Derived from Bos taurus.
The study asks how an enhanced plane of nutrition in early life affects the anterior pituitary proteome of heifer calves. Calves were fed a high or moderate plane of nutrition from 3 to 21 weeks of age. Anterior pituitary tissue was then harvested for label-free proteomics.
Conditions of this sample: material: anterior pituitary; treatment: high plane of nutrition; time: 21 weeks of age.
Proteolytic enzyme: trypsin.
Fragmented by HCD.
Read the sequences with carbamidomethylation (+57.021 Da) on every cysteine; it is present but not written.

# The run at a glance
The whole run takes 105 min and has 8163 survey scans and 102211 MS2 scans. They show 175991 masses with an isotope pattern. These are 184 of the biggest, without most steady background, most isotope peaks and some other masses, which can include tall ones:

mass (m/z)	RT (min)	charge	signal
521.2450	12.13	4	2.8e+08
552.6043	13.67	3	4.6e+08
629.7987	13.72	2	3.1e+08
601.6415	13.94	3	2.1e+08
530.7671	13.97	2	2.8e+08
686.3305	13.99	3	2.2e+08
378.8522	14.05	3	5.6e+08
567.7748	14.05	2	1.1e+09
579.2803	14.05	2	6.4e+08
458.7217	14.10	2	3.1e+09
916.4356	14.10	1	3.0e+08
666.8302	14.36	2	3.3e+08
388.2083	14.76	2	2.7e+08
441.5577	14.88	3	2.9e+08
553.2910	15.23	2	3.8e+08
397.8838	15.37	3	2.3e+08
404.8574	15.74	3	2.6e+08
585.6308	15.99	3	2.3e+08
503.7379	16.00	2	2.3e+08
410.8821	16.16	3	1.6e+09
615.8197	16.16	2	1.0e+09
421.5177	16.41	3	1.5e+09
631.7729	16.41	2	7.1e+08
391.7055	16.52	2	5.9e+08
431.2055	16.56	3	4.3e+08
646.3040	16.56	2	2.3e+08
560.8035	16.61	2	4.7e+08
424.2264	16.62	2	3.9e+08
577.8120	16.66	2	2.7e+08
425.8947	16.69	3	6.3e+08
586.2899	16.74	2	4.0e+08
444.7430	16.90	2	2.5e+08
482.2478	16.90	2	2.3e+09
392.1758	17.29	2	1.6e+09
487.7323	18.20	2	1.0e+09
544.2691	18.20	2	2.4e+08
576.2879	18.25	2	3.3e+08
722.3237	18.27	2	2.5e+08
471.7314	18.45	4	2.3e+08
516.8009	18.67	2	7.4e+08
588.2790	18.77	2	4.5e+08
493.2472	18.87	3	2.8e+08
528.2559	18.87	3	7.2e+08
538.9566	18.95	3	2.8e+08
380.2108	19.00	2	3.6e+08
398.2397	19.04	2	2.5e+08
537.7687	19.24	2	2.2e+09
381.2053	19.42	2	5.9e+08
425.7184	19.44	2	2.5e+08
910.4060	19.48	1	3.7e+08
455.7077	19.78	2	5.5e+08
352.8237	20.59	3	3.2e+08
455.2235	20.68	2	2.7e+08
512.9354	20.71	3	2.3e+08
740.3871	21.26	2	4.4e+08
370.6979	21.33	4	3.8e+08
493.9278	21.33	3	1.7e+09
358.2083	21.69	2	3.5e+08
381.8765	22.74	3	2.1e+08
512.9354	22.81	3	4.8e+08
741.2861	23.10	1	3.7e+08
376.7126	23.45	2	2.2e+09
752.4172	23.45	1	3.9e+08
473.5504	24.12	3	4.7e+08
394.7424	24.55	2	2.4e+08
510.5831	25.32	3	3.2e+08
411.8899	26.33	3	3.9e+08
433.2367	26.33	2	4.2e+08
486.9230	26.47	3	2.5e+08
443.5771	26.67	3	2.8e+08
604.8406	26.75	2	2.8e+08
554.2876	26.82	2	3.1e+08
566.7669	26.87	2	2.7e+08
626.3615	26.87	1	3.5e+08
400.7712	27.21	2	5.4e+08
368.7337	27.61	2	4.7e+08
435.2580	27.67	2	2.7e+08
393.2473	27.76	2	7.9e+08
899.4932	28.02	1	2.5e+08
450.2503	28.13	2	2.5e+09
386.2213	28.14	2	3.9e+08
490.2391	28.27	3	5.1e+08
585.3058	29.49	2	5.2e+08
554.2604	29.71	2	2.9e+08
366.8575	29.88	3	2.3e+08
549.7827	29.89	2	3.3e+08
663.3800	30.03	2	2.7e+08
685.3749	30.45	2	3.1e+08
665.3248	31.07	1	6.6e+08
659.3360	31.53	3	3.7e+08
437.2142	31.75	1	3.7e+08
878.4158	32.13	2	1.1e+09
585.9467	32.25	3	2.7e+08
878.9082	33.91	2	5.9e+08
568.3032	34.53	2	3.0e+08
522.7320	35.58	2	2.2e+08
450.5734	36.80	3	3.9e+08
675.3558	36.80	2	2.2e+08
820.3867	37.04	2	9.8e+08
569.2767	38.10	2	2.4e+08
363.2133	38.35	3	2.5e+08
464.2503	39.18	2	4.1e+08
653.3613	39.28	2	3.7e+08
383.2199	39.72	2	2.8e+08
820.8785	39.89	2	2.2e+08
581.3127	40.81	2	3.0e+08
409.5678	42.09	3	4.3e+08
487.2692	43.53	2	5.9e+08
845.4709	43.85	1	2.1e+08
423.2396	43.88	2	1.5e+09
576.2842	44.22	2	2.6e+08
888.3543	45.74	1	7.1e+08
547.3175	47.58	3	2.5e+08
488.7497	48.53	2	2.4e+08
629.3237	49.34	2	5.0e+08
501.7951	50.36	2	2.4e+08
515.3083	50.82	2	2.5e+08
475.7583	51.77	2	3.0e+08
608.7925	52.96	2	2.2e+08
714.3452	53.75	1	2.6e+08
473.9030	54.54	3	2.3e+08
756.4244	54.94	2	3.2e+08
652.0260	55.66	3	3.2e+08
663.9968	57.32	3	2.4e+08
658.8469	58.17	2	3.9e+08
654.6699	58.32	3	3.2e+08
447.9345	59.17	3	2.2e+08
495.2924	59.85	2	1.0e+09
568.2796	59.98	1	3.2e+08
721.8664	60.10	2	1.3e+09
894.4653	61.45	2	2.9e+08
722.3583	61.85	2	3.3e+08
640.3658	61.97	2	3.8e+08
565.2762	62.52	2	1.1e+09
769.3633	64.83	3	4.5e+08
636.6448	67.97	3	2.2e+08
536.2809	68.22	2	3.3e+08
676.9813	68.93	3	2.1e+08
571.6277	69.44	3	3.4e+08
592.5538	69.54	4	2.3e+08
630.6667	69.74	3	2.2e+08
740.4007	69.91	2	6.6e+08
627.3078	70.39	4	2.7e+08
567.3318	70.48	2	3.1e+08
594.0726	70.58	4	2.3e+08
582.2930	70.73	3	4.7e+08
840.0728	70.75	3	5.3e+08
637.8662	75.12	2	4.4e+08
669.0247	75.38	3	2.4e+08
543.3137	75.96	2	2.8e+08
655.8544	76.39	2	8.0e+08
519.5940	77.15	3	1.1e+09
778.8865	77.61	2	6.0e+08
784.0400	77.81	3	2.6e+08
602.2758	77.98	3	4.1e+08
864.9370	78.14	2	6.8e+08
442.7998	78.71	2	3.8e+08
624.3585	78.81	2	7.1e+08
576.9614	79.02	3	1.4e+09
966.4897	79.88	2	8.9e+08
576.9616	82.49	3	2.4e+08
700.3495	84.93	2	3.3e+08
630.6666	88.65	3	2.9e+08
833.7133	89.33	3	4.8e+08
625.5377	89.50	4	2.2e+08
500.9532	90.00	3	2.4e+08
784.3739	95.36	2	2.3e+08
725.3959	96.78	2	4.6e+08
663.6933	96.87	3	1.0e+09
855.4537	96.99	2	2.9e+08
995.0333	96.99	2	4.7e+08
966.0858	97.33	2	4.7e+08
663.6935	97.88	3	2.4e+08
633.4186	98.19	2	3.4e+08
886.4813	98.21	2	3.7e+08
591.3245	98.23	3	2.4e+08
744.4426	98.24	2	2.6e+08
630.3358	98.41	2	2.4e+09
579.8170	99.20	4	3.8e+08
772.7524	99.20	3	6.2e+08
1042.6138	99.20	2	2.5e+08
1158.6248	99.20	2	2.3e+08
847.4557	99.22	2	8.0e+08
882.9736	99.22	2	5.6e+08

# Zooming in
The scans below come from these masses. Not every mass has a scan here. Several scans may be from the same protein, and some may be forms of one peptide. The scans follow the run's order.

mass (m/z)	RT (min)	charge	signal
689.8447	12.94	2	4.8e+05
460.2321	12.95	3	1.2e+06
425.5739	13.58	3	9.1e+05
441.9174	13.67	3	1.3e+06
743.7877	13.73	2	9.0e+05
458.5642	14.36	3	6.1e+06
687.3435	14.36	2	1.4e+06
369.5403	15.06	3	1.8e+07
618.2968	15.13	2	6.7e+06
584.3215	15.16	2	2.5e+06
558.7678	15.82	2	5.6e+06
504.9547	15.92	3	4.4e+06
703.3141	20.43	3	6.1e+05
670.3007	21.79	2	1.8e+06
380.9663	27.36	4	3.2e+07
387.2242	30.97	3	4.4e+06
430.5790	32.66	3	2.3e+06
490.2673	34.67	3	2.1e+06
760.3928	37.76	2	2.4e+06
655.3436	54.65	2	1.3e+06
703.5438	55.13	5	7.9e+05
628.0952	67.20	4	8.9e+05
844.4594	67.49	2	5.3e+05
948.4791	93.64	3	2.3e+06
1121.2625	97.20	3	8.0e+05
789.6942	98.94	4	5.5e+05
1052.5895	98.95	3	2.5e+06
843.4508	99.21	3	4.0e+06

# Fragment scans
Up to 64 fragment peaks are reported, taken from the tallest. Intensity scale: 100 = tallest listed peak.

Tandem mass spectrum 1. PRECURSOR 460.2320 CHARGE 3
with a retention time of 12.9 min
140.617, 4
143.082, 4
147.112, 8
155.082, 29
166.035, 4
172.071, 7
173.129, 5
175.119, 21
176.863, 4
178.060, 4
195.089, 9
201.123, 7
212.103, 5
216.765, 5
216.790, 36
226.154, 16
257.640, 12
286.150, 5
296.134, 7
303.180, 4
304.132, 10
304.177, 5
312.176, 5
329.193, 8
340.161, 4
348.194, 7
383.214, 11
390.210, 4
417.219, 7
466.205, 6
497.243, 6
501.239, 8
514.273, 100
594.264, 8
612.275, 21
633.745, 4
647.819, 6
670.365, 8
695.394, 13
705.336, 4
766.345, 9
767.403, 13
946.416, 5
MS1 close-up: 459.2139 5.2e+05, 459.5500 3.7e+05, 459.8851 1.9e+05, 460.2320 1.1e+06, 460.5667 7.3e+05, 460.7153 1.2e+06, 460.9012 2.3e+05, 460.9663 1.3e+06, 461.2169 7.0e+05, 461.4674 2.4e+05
Proposed peptide: GHTSTQPGVPNQR, probability 99%
From: Basement membrane-specific heparan sulfate proteoglycan core protein (HSPG2, A0AAA9TDR0)
Labelled peaks: 514.273 = y4+ | 155.082 = PG internal | 612.275 = b6+ | 175.119 = y1+ | 767.403 = y7+ | 257.640 = y4++ | 766.345 = b8+ | 195.089 = b2+ | 670.365 = y6+ | 594.264 = b6-H2O+ | 296.134 = b3+ | 417.219 = y3+ | 466.205 = b5-H2O+ | 497.243 = y4-NH3+ | 212.103 = PN internal | 286.150 = y2-NH3+ | 340.161 = PNQ internal | 303.180 = y2+

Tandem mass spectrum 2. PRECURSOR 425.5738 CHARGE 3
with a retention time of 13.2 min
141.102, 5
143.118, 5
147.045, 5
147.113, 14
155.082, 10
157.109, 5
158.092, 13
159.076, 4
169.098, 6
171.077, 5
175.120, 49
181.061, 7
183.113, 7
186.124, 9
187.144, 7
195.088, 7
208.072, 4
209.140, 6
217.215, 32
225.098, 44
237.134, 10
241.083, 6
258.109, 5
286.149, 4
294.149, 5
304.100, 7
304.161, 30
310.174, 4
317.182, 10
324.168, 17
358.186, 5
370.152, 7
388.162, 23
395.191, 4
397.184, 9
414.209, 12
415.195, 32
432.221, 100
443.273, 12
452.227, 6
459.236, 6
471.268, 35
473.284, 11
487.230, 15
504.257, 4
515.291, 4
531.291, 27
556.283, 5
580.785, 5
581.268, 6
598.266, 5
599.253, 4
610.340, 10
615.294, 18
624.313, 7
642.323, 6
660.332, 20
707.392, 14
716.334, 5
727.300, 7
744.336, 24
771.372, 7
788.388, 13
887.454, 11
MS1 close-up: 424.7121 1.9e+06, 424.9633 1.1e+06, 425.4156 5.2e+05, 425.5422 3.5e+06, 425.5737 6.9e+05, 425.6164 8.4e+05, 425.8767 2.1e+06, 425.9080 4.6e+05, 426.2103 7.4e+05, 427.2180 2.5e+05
Proposed peptide: RGGSLPPHAQVR, probability 99%
From: Basement membrane-specific heparan sulfate proteoglycan core protein (HSPG2, A0AAA9TDR0)
Labelled peaks: 175.120 = y1+ | 471.268 = b5+ | 531.291 = y10++ | 707.392 = y6+ | 158.092 = y1-NH3+ | 443.273 = a5+ | 473.284 = y4+ | 610.340 = y5+ | 358.186 = b4+ | 157.109 = y1-H2O+

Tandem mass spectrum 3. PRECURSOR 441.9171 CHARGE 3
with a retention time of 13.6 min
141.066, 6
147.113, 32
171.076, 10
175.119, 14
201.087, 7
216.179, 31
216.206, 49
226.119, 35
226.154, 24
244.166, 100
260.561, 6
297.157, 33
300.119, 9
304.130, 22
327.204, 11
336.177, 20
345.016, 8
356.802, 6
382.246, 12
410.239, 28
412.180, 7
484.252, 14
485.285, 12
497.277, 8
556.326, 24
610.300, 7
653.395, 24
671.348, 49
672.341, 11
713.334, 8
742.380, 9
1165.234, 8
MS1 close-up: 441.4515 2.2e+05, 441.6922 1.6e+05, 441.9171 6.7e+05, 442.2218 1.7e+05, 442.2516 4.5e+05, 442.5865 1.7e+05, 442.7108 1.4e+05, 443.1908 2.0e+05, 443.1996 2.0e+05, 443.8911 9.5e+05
Proposed peptide: RKAEADPQAIPK, probability 99%
From: Methyl-CpG-binding protein 2 (MECP2, A0AAA9RUJ0)
Labelled peaks: 244.166 = y2+ | 671.348 = b6+ | 226.119 = PQ internal | 297.157 = PQA internal | 147.113 = y1+ | 410.239 = PQAI internal | 226.154 = y2-H2O+ | 556.326 = b5+ | 653.395 = y6+ | 336.177 = b6++ | 484.252 = b9++ | 485.285 = b4+ | 327.204 = y6++ | 412.180 = ADPQ internal | 201.087 = AE internal

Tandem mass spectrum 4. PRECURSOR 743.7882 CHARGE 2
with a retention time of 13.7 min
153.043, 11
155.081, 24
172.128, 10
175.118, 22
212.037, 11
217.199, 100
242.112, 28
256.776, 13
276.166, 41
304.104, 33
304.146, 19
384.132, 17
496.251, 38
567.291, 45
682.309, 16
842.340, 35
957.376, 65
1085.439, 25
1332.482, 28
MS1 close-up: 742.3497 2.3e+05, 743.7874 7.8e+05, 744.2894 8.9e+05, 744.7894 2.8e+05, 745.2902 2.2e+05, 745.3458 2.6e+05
Proposed peptide: GPSCQDCDAGYTR, probability 99%
From: Basement membrane-specific heparan sulfate proteoglycan core protein (HSPG2, A0AAA9TDR0)
Labelled peaks: 957.376 = y8+ | 567.291 = y5+ | 276.166 = y2+ | 496.251 = y4+ | 842.340 = y7+ | 1332.482 = y11+ | 242.112 = b3+ | 1085.439 = y9+ | 155.081 = b2+ | 175.118 = y1+ | 384.132 = b4-H2O+ | 682.309 = y6+

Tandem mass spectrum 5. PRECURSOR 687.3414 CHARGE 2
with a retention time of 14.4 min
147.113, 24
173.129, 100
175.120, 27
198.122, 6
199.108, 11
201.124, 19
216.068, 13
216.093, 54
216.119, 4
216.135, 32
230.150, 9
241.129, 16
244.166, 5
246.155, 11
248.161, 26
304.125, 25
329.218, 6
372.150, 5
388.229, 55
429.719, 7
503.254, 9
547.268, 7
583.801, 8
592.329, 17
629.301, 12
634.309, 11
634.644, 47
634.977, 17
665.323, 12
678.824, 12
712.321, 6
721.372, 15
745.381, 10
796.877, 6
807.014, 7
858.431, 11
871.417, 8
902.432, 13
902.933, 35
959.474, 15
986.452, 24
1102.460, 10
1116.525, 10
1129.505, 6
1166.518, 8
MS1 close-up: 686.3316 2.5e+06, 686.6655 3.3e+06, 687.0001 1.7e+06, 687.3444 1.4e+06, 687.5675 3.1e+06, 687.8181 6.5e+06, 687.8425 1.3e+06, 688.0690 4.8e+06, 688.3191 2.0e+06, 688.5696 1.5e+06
Proposed peptide: TRNQELEDNVR, probability 99%
From: Basement membrane-specific heparan sulfate proteoglycan core protein (HSPG2, A0AAA9TDR0)
Labelled peaks: 388.229 = y3+ | 175.120 = y1+ | 986.452 = b8+ | 241.129 = b2-NH3+ | 629.301 = b5+ | 678.824 = prec-NH3++ | 745.381 = y6+ | 1116.525 = y9+ | 503.254 = y4+ | 871.417 = b7+ | 372.150 = NQE internal

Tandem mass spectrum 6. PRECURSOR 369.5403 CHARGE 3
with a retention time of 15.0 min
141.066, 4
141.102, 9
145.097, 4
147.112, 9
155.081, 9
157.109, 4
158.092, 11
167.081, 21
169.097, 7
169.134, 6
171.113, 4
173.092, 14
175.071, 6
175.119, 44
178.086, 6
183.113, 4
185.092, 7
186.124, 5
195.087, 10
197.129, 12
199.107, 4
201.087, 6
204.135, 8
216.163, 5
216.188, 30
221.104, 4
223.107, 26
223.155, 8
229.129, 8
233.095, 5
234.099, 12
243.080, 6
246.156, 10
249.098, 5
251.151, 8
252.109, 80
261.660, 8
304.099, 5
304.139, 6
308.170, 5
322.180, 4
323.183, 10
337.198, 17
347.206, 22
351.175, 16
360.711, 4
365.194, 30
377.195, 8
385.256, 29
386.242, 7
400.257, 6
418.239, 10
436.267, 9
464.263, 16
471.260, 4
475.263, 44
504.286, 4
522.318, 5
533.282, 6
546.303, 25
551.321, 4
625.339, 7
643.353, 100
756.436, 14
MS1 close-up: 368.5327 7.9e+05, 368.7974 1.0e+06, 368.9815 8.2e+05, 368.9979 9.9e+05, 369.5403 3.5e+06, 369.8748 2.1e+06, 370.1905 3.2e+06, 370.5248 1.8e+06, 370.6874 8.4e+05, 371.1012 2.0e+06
Proposed peptide: VGGHLPAGATAR, probability 99%
From: Basement membrane-specific heparan sulfate proteoglycan core protein (HSPG2, A0AAA9TDR0)
Labelled peaks: 643.353 = y7+ | 252.109 = GGH internal | 175.119 = y1+ | 475.263 = y5+ | 365.194 = GGHL internal | 546.303 = y6+ | 347.206 = y3+ | 464.263 = b5+ | 351.175 = b4+ | 756.436 = y8+ | 158.092 = y1-NH3+ | 323.183 = a4+ | 246.156 = y2+ | 418.239 = y4+ | 436.267 = a5+ | 229.129 = y2-NH3+ | 625.339 = y7-H2O+ | 186.124 = a3+ | 308.170 = GHL internal | 322.180 = y7++ | 157.109 = y1-H2O+

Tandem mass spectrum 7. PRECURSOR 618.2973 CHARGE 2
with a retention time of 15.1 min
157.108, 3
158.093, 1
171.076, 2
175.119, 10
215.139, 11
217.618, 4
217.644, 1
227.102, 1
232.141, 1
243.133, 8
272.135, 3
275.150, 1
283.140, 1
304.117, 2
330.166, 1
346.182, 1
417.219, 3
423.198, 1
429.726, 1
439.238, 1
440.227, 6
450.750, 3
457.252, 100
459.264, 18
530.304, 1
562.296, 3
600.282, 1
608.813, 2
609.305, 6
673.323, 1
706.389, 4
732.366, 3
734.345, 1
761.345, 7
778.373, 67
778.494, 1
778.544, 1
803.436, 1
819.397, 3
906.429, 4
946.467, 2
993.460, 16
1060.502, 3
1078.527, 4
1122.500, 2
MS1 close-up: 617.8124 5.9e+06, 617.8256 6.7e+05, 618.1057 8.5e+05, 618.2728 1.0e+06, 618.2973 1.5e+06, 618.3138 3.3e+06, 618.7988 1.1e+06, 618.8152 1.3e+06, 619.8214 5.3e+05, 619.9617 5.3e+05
Proposed peptide: IESSSDSLANGR, probability 99%
From: Basement membrane-specific heparan sulfate proteoglycan core protein (HSPG2, A0AAA9TDR0)
Labelled peaks: 993.460 = y10+ | 215.139 = a2+ | 175.119 = y1+ | 243.133 = b2+ | 906.429 = y9+ | 157.108 = y1-H2O+ | 819.397 = y8+ | 732.366 = y7+ | 417.219 = y4+ | 1122.500 = y11+ | 346.182 = y3+ | 330.166 = b3+ | 530.304 = y5+ | 158.093 = y1-NH3+ | 232.141 = y2+

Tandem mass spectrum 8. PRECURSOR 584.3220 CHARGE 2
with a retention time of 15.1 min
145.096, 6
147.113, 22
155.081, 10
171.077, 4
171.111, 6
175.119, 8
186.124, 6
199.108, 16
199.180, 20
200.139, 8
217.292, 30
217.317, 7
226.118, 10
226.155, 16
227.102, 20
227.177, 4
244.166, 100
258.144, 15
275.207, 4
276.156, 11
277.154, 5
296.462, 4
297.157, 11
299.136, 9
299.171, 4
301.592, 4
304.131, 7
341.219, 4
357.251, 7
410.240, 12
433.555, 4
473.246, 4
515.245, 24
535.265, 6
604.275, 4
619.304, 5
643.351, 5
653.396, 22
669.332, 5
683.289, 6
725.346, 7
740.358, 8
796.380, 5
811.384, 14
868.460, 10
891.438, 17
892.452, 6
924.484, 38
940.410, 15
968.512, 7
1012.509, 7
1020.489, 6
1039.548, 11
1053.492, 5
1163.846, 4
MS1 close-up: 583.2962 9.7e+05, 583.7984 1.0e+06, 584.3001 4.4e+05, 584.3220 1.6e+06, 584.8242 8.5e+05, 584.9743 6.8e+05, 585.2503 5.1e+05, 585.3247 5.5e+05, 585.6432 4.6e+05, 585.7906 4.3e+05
Relative to scan 3, the neutral mass is about 156.10 Da lighter. The peaks in common include scan 3's y1+, y2+ and y6+. Moved by the same mass: scan 3's b6+ to 515.245 (b5+ here).
Proposed peptide: KAEADPQAIPK, probability 99%
From: Methyl-CpG-binding protein 2 (MECP2, A0AAA9RUJ0)
Labelled peaks: 244.166 = y2+ | 924.484 = b9+ | 515.245 = b5+ | 653.396 = y6+ | 147.113 = y1+ | 226.155 = y2-H2O+ | 811.384 = b8+ | 410.240 = PQAI internal | 1039.548 = y10+ | 297.157 = PQA internal | 226.118 = PQ internal | 740.358 = b7+ | 200.139 = b2+ | 968.512 = y9+ | 357.251 = y3+

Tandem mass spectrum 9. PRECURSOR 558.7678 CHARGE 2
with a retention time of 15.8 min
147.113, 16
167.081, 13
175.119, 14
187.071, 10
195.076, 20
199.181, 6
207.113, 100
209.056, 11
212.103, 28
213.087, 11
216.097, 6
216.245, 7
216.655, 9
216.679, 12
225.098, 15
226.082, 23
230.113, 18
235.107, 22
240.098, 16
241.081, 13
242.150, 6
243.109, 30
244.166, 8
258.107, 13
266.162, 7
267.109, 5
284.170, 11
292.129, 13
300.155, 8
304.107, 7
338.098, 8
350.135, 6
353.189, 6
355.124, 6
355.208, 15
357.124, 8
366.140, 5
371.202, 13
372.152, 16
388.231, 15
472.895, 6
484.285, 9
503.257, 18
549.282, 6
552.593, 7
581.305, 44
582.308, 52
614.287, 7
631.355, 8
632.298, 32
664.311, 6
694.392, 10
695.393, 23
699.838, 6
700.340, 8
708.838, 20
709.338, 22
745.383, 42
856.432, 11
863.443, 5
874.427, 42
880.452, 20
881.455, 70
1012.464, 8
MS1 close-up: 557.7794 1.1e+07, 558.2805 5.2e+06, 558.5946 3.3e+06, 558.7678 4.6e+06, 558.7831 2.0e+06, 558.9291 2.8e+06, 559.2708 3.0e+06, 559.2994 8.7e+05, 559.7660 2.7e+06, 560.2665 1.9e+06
Against scan 5, this peptide measures about 257.15 Da lighter. Shared peaks include that scan's y1+, y3+, y4+ and y6+. Moved by the same mass: that scan's b5+ to 372.152 (b3+ here).
Proposed peptide: NQELEDNVR, probability 99%
From: Basement membrane-specific heparan sulfate proteoglycan core protein (HSPG2, A0AAA9TDR0)
Labelled peaks: 874.427 = y7+ | 745.383 = y6+ | 632.298 = y5+ | 243.109 = b2+ | 226.082 = b2-NH3+ | 503.257 = y4+ | 372.152 = b3+ | 388.231 = y3+ | 225.098 = b2-H2O+ | 175.119 = y1+ | 371.202 = y3-NH3+ | 355.124 = b3-NH3+

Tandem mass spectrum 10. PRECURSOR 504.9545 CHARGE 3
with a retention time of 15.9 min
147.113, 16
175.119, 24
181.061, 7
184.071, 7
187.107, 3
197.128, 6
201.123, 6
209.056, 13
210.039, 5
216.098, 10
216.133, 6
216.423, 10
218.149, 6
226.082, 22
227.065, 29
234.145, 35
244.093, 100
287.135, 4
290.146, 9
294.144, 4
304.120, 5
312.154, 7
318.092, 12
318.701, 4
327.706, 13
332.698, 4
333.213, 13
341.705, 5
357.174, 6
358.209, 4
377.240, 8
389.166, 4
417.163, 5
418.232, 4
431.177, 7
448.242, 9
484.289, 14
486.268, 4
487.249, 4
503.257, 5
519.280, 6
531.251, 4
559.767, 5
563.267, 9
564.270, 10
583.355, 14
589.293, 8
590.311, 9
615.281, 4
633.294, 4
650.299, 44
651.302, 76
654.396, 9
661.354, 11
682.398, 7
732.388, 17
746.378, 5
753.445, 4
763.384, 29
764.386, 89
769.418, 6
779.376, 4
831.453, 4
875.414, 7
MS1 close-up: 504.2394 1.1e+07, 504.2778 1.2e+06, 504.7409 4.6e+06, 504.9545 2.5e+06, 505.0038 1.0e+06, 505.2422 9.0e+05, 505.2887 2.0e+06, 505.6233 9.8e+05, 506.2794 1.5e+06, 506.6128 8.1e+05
Proposed peptide: GRKPGSVVAAATAEAK, probability 90%
From: Methyl-CpG-binding protein 2 (MECP2, A0AAA9RUJ0)
Labelled peaks: 732.388 = y8+ | 147.113 = y1+ | 661.354 = y7+ | 590.311 = y6+ | 682.398 = b7+ | 218.149 = y2+ | 519.280 = y5+ | 201.123 = y2-NH3+ | 341.705 = b7++ | 831.453 = y9+ | 418.232 = y4+ | 332.698 = b7-H2O++
Probably mixed in: DQLSDDVSK, charge 2, m/z 503.74; its peaks: 234.145 = y2+ | 244.093 = b2+ | 333.213 = y3+ | 357.174 = b3+ | 448.242 = y4+ | 563.267 = y5+ | 650.299 = y6+ | 763.384 = y7+

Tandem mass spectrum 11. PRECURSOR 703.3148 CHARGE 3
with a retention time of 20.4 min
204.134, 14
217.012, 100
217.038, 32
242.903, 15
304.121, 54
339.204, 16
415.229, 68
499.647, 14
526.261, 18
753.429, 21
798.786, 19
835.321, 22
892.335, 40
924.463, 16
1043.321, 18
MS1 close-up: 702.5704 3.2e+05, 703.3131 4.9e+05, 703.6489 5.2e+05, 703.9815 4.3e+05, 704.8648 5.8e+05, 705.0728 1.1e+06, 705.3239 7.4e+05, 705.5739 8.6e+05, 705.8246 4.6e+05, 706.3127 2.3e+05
Proposed peptide: RCESCAAGYEGNPIQPNGK, probability 90%
From: Basement membrane-specific heparan sulfate proteoglycan core protein (HSPG2, A0AAA9TDR0)
Labelled peaks: 415.229 = y4+ | 892.335 = b8+ | 835.321 = b7+ | 753.429 = y7+ | 526.261 = y5-NH3+ | 339.204 = PIQ internal | 204.134 = y2+

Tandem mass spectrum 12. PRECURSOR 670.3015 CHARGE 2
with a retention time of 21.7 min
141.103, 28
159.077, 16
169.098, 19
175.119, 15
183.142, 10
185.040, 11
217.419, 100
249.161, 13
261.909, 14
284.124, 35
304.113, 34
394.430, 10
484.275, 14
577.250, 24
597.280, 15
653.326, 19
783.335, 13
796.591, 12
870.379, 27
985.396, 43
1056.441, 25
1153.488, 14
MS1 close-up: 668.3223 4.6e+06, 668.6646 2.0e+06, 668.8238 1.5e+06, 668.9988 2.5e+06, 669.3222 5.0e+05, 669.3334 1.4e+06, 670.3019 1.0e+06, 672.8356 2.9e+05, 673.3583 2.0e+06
Proposed peptide: VSPADSGEYVCR, probability 99%
From: Basement membrane-specific heparan sulfate proteoglycan core protein (HSPG2, A0AAA9TDR0)
Labelled peaks: 985.396 = y8+ | 284.124 = PAD internal | 870.379 = y7+ | 1056.441 = y9+ | 577.250 = y10++ | 169.098 = b2-H2O+ | 597.280 = y4+ | 175.119 = y1+ | 1153.488 = y10+ | 783.335 = y6+

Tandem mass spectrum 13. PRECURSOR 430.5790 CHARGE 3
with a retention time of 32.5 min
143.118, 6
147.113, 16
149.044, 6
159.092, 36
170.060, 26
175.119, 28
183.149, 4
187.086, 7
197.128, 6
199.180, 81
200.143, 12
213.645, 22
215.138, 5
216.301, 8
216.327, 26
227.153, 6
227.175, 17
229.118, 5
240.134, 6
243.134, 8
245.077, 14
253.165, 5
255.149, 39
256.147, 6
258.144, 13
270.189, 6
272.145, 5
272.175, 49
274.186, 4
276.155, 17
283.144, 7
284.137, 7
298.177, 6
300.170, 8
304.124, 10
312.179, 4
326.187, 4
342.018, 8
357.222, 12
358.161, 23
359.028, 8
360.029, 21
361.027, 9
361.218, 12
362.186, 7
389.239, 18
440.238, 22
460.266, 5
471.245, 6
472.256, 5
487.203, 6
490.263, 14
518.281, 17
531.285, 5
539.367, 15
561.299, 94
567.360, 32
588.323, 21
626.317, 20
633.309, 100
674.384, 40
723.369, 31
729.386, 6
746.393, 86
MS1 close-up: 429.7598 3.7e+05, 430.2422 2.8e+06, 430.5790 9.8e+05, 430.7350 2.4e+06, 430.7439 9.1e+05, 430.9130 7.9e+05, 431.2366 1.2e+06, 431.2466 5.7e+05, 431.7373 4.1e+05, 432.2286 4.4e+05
Proposed peptide: LRSPLPWQHR, probability 99%
From: Basement membrane-specific heparan sulfate proteoglycan core protein (HSPG2, A0AAA9TDR0)
Labelled peaks: 159.092 = W immonium | 567.360 = b5+ | 723.369 = y5+ | 175.119 = y1+ | 440.238 = y3+ | 626.317 = y4+ | 539.367 = a5+ | 357.222 = b3+ | 362.186 = y5++ | 270.189 = b2+ | 253.165 = b2-NH3+ | 312.179 = y2+

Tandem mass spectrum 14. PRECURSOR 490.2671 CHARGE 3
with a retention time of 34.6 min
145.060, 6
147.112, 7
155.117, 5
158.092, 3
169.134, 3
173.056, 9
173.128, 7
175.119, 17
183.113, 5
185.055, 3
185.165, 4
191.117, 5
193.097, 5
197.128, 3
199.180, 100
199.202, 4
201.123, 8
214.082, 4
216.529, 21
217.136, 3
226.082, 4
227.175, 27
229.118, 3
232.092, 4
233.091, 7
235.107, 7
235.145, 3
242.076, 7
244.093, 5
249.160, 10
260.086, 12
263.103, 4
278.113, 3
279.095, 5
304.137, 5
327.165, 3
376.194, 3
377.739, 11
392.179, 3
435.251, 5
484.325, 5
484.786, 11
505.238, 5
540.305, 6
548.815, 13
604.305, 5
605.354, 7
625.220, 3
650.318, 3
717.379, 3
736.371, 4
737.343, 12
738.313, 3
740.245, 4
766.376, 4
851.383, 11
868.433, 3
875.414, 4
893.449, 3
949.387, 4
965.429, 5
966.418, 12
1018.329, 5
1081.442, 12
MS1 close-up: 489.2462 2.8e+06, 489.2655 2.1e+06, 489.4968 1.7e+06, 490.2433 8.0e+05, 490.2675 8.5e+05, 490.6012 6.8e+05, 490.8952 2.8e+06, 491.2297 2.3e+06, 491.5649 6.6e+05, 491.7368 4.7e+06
Proposed peptide: DGSLQVN[Deamidated]GGRPVLR, probability 99%
From: Basement membrane-specific heparan sulfate proteoglycan core protein (HSPG2, A0AAA9TDR0)
Labelled peaks: 175.119 = y1+ | 548.815 = y10++ | 260.086 = b3+ | 484.786 = y9++ | 377.739 = y7++ | 173.056 = b2+ | 605.354 = y11++ | 242.076 = b3-H2O+ | 540.305 = y10-NH3++ | 145.060 = a2+ | 435.251 = y8++ | 484.325 = y4+ | 232.092 = a3+ | 158.092 = y1-NH3+

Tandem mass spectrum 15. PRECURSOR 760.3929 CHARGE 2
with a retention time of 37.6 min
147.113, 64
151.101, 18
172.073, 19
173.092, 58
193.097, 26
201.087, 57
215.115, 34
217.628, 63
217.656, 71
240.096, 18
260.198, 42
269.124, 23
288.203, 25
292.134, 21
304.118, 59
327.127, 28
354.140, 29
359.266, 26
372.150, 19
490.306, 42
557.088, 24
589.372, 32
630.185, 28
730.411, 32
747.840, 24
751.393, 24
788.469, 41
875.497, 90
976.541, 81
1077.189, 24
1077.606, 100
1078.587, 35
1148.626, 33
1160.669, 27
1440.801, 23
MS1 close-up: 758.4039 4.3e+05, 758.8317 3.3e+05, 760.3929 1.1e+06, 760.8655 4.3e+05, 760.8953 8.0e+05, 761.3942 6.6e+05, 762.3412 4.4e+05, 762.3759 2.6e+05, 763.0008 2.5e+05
Proposed peptide: AEGGGATTSAQVMVIK, probability 99%
From: Methyl-CpG-binding protein 2 (MECP2, A0AAA9RUJ0)
Labelled peaks: 1077.606 = y10+ | 875.497 = y8+ | 976.541 = y9+ | 147.113 = y1+ | 173.092 = a2+ | 201.087 = b2+ | 490.306 = y4+ | 260.198 = y2+ | 788.469 = y7+ | 1148.626 = y11+ | 589.372 = y5+ | 354.140 = b5-H2O+ | 359.266 = y3+ | 751.393 = prec-H2O++ | 372.150 = b5+ | 172.073 = GGG internal | 240.096 = b3-H2O+

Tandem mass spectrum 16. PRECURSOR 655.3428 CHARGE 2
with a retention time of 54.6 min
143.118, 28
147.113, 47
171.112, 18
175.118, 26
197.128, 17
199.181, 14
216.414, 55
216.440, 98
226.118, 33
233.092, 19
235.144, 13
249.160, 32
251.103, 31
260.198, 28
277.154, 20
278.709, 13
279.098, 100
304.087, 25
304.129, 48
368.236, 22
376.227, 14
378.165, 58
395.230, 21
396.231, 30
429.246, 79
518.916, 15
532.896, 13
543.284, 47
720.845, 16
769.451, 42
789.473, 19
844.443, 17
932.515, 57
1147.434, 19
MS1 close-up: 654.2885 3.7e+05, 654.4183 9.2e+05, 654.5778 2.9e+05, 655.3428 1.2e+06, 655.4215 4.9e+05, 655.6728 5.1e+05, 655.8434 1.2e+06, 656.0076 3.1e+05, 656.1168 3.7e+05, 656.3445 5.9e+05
Proposed peptide: YDVYLINPQGK, probability 99%
From: Methyl-CpG-binding protein 2 (MECP2, A0AAA9RUJ0)
Labelled peaks: 279.098 = b2+ | 429.246 = y4+ | 378.165 = b3+ | 932.515 = y8+ | 543.284 = y5+ | 147.113 = y1+ | 769.451 = y7+ | 226.118 = PQ internal | 249.160 = YL-CO internal | 251.103 = a2+ | 277.154 = YL internal

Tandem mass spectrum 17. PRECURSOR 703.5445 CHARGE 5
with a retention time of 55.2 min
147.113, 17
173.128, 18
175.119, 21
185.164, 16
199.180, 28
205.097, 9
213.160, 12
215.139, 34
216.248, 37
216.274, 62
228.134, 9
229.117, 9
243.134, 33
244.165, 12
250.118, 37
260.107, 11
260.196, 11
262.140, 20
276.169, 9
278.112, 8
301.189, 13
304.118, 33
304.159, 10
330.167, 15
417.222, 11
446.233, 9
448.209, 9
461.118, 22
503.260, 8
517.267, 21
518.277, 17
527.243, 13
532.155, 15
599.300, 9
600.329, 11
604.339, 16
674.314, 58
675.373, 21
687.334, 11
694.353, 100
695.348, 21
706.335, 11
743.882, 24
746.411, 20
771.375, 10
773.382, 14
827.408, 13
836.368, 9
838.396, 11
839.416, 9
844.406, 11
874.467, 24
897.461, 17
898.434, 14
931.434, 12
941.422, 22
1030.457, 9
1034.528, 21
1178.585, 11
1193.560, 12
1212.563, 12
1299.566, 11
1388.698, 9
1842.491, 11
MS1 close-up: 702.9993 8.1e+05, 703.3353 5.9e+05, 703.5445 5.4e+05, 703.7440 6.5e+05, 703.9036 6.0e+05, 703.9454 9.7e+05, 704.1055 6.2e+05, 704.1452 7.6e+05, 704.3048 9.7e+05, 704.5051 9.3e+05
Proposed peptide: IESSSSHVAEGQTLDLNCVVPGQAHAQVTWHR, probability 90%
From: Basement membrane-specific heparan sulfate proteoglycan core protein (HSPG2, A0AAA9TDR0)
Labelled peaks: 694.353 = y12++ | 215.139 = a2+ | 243.134 = b2+ | 743.882 = y13++ | 1034.528 = y8+ | 175.119 = y1+ | 897.461 = y7+ | 330.167 = b3+ | 898.434 = b9+ | 1212.563 = b12+ | 599.300 = y4+

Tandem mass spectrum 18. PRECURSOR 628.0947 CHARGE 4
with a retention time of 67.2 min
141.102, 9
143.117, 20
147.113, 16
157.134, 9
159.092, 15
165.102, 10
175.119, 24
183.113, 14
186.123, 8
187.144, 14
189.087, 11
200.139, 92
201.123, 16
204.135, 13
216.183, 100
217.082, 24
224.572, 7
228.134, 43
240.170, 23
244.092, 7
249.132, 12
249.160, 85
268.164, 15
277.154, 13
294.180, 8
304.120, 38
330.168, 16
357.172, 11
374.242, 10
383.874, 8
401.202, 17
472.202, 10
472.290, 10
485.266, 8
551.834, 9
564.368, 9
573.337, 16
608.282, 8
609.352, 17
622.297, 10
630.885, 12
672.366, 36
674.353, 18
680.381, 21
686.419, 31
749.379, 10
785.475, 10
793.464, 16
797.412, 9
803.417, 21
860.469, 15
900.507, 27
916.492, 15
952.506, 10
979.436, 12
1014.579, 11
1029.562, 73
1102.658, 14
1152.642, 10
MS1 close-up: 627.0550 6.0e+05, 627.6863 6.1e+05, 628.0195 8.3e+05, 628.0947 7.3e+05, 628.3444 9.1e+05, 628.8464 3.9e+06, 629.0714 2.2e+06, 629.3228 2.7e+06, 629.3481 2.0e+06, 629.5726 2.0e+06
Proposed peptide: YISELAITARPHQIIMPSAIER, probability 90%
From: ubiquitinyl hydrolase 1 (USP9X, G5E630)
Labelled peaks: 249.160 = a2+ | 1029.562 = y9+ | 672.366 = y6+ | 175.119 = y1+ | 803.417 = y7+ | 401.202 = SELA internal | 330.168 = ISE internal | 916.492 = y8+ | 860.469 = y15++ | 277.154 = b2+
Probably mixed in: NIEDVIAQGIGK, charge 2, m/z 628.85; its peaks: 147.113 = y1+ | 204.135 = y2+ | 228.134 = b2+ | 374.242 = y4+ | 472.202 = b4+ | 573.337 = y6+ | 686.419 = y7+

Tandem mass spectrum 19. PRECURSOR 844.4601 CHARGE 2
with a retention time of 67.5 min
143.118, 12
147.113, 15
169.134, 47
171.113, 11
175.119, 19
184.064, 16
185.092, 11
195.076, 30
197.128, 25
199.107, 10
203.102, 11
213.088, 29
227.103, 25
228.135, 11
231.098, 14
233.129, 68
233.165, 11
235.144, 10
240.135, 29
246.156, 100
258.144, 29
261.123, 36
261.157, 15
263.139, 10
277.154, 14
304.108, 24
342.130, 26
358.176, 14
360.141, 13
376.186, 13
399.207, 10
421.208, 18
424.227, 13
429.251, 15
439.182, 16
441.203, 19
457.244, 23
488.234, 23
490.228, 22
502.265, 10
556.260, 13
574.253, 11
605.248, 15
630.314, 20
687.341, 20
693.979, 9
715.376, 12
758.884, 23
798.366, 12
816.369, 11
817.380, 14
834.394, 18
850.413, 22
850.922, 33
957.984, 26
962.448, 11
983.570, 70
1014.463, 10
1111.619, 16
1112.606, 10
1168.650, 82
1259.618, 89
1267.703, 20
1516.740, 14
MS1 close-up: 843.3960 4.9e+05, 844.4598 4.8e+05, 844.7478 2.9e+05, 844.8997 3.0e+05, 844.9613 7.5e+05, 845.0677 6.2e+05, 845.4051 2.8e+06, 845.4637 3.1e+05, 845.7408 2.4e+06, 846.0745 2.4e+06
Proposed peptide: GSIYVGGAPNVAVLTGGR, probability 90%
From: Basement membrane-specific heparan sulfate proteoglycan core protein (HSPG2, A0AAA9TDR0)
Labelled peaks: 1168.650 = y13+ | 983.570 = y10+ | 258.144 = b3+ | 240.135 = b3-H2O+ | 687.341 = b8-H2O+ | 1267.703 = y14+ | 175.119 = y1+ | 421.208 = b4+ | 1111.619 = y12+ | 502.265 = b5-H2O+

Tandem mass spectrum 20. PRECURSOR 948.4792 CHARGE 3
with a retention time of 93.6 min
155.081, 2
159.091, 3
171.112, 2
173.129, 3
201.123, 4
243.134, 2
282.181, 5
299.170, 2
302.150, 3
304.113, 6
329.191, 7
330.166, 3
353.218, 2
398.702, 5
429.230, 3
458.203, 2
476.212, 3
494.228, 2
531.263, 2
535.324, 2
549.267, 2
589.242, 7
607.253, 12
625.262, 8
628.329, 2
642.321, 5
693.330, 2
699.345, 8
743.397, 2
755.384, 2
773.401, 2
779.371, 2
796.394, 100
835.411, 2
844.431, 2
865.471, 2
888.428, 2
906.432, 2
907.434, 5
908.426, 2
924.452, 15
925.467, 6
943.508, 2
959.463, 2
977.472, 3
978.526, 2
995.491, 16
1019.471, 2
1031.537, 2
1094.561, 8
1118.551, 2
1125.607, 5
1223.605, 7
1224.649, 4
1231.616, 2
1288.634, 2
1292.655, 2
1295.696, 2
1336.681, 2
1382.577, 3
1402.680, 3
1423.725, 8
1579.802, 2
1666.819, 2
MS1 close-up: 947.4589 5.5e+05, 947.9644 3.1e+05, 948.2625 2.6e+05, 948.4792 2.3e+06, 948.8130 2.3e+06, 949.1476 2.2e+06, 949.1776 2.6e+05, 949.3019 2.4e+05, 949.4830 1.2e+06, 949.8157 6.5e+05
Proposed peptide: ATFSSMPLAASISGVSLEVAQPGPSEGPR, probability 99%
From: Basement membrane-specific heparan sulfate proteoglycan core protein (HSPG2, A0AAA9TDR0)
Labelled peaks: 796.394 = y8+ | 995.491 = y10+ | 924.452 = y9+ | 607.253 = b6-H2O+ | 1423.725 = y14+ | 699.345 = y7+ | 625.262 = b6+ | 1094.561 = y11+ | 1223.605 = y12+ | 329.191 = y3+ | 925.467 = y19-NH3++ | 642.321 = y6+ | 907.434 = y9-NH3+ | 282.181 = PLA internal | 398.702 = y8++ | 201.123 = SI internal | 330.166 = SLE internal | 173.129 = SI-CO internal | 302.150 = b3-H2O+ | 476.212 = b5-H2O+ | 1402.680 = b15-H2O+ | 977.472 = b10+ | 243.134 = LE internal | 906.432 = b9+ | 835.411 = b8+ | 494.228 = b5+ | 1336.681 = y13+ | 299.170 = VAQ internal | 171.112 = VA internal | 959.463 = b10-H2O+ | 353.218 = PLAA internal | 1666.819 = y17+ | 888.428 = b9-H2O+ | 155.081 = b2-H2O+ | 1579.802 = y16+ | 779.371 = y8-NH3+

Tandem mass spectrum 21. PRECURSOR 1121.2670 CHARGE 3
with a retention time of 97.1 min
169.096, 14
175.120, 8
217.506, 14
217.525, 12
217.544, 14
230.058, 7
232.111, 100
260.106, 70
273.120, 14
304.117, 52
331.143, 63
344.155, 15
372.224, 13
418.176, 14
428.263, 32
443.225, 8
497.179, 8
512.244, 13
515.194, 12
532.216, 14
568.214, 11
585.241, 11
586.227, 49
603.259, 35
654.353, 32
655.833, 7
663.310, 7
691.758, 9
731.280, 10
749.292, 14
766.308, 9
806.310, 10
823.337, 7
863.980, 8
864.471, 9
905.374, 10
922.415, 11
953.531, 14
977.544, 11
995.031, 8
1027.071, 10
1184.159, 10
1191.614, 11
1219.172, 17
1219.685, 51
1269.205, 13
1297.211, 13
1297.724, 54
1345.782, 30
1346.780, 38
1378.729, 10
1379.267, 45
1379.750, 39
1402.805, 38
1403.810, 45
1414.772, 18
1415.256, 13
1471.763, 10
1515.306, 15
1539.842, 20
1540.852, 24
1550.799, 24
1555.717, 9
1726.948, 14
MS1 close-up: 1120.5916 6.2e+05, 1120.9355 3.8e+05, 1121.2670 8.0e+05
Proposed peptide: CVASNAYGVAQSVVN[Deamidated]LSVHGPPVVSVLPEGPVR as its M+2 isotope, probability 90%
From: Basement membrane-specific heparan sulfate proteoglycan core protein (HSPG2, A0AAA9TDR0)
Labelled peaks: 232.111 = a2+ | 260.106 = b2+ | 331.143 = b3+ | 1297.724 = y26++ | 1219.685 = y24++ | 586.227 = b6-NH3+ | 1403.810 = y14+ 13C | 1379.267 = y27++ | 1402.805 = y14+ | 1346.780 = y13+ 13C | 603.259 = b6+ | 654.353 = y6+ | 428.263 = y4+ | 1345.782 = y13+ | 1550.799 = y31++ | 1540.852 = y15+ 13C | 1539.842 = y15+ | 1414.772 = y28++ | 1515.306 = y30++ | 344.155 = ASNA internal | 418.176 = b4+ | 953.531 = y9+ | 749.292 = b7-NH3+ | 532.216 = b5+ | 273.120 = ASN internal | 1269.205 = y25++ | 515.194 = b5-NH3+ | 922.415 = b9+ | 977.544 = y19++ | 585.241 = b6-H2O+ | 1184.159 = y23++ | 1471.763 = y29++ | 806.310 = b8-NH3+ | 905.374 = b9-NH3+ | 1027.071 = y20++ | 766.308 = b7+ | 175.120 = y1+ | 823.337 = b8+

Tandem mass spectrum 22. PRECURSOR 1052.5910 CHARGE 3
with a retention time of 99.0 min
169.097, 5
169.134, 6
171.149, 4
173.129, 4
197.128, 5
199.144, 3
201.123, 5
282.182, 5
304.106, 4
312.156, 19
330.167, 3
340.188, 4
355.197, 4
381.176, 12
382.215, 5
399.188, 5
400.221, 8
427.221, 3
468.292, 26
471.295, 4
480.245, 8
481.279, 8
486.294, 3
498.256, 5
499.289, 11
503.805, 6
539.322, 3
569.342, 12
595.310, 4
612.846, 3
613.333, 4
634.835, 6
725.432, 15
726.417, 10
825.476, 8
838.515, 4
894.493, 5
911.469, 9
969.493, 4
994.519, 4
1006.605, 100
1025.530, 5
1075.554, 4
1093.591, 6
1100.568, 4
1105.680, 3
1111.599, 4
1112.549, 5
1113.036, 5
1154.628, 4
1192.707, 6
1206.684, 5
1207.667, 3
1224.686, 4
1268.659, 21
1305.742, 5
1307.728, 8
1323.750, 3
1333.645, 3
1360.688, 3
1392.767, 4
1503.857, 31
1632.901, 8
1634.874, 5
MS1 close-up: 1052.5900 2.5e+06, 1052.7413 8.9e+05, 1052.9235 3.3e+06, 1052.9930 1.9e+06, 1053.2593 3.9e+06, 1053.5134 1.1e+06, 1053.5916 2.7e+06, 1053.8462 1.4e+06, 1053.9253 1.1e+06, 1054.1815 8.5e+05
Proposed peptide: VVGGSVPLESSVLVSIEPVDSVPALGVTPPVR, probability 99%
From: Basement membrane-specific heparan sulfate proteoglycan core protein (HSPG2, A0AAA9TDR0)
Labelled peaks: 1006.605 = y10+ | 1503.857 = y15+ | 468.292 = y4+ | 312.156 = PVD internal | 725.432 = y7+ | 569.342 = y5+ | 499.289 = b6+ | 1307.728 = y13+ | 400.221 = b5+ | 481.279 = b6-H2O+ | 1632.901 = y16+ | 1192.707 = y12+ | 503.805 = y10++ | 169.134 = VP-CO internal | 1093.591 = b12-H2O+ | 399.188 = PVDS internal | 498.256 = PVDSV internal | 197.128 = VP internal | 169.097 = PA internal | 201.123 = SI internal | 282.182 = PAL internal | 1206.684 = b13-H2O+ | 1305.742 = b14-H2O+ | 838.515 = y8+ | 994.519 = b11-H2O+ | 595.310 = PVDSVP internal | 173.129 = SI-CO internal | 171.149 = a2+ | 471.295 = a6+ | 1224.686 = b13+ | 1111.599 = b12+ | 1392.767 = b15-H2O+ | 340.188 = PLE internal | 355.197 = SVPA internal | 427.221 = PLES internal | 330.167 = LES internal | 1105.680 = y11+ | 539.322 = PALGVT internal | 1323.750 = b14+ | 199.144 = b2+

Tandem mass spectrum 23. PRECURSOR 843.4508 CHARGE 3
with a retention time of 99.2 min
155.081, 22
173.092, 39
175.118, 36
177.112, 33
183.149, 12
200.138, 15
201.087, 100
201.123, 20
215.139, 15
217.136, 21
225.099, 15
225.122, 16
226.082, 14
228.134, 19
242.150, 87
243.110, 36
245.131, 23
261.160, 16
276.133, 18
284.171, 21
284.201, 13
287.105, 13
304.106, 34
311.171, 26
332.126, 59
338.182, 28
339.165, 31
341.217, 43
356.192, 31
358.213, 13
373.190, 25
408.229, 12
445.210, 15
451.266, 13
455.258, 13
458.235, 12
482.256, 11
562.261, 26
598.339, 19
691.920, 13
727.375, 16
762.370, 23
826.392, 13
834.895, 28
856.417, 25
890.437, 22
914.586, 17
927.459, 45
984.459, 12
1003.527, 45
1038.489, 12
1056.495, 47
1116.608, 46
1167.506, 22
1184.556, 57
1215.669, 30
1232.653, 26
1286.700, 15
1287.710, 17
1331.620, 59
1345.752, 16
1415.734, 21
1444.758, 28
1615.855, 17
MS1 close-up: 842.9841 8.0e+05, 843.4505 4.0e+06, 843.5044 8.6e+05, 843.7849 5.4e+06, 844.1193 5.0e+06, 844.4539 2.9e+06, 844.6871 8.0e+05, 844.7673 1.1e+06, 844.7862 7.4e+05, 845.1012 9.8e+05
Proposed peptide: AEMLQVLQSLEAVLIQTVYDHK, probability 99%
From: Basement membrane-specific heparan sulfate proteoglycan core protein (HSPG2, A0AAA9TDR0)
Labelled peaks: 201.087 = b2+ | 332.126 = b3+ | 1116.608 = y9+ | 1003.527 = y8+ | 341.217 = LQV internal | 173.092 = a2+ | 1215.669 = y10+ | 562.261 = y4+ | 373.190 = MLQ internal | 762.370 = y6+ | 890.437 = y7+ | 284.171 = y2+ | 1415.734 = y12+ | 1287.710 = y11+ 13C | 1615.855 = y14+ | 445.210 = b4+ | 1286.700 = y11+

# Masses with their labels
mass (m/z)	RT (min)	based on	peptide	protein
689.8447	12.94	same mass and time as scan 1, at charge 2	GHTSTQPGVPNQR	HSPG2
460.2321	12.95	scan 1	GHTSTQPGVPNQR	HSPG2
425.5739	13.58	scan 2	RGGSLPPHAQVR	HSPG2
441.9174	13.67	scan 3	RKAEADPQAIPK	MECP2
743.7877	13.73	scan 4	GPSCQDCDAGYTR	HSPG2
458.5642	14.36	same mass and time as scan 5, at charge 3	TRNQELEDNVR	HSPG2
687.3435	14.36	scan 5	TRNQELEDNVR	HSPG2
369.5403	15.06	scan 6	VGGHLPAGATAR	HSPG2
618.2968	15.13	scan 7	IESSSDSLANGR	HSPG2
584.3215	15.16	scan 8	KAEADPQAIPK	MECP2
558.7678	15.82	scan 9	NQELEDNVR	HSPG2
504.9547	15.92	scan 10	GRKPGSVVAAATAEAK	MECP2
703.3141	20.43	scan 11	RCESCAAGYEGNPIQPNGK	HSPG2
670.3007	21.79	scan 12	VSPADSGEYVCR	HSPG2
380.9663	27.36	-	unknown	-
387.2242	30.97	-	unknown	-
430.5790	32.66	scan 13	LRSPLPWQHR	HSPG2
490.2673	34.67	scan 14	DGSLQVN[Deamidated]GGRPVLR	HSPG2
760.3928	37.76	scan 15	AEGGGATTSAQVMVIK	MECP2
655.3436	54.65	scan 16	YDVYLINPQGK	MECP2
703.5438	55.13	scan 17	IESSSSHVAEGQTLDLNCVVPGQAHAQVTWHR	HSPG2
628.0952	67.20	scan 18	YISELAITARPHQIIMPSAIER	USP9X
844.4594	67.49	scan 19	GSIYVGGAPNVAVLTGGR	HSPG2
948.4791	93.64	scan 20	ATFSSMPLAASISGVSLEVAQPGPSEGPR	HSPG2
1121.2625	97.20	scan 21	CVASNAYGVAQSVVN[Deamidated]LSVHGPPVVSVLPEGPVR as its M+2 isotope	HSPG2
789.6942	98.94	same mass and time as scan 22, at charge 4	VVGGSVPLESSVLVSIEPVDSVPALGVTPPVR	HSPG2
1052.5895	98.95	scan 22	VVGGSVPLESSVLVSIEPVDSVPALGVTPPVR	HSPG2
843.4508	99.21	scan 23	AEMLQVLQSLEAVLIQTVYDHK	HSPG2

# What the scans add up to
- Scans 1, 2, 4, 5, 6, 7, 9, 11, 12, 13, 14, 17, 19, 20, 21, 22 and 23: 17 peptides of Basement membrane-specific heparan sulfate proteoglycan core protein (HSPG2, A0AAA9TDR0). These scans cover residues 649-661, 681-702, 851-869, 1135-1147, 1497-1525, 2087-2098, 2107-2118, 2420-2451, 2549-2560, 2742-2773, 3069-3079, 3102-3134, 3258-3267, 3345-3356, 4034-4047 and 4340-4357 of its 4401 residues.
- Scans 3, 8, 10, 15 and 16: 5 peptides of Methyl-CpG-binding protein 2 (MECP2, A0AAA9RUJ0). These scans cover residues 132-142, 246-261, 267-278 and 281-296 of its 498 residues.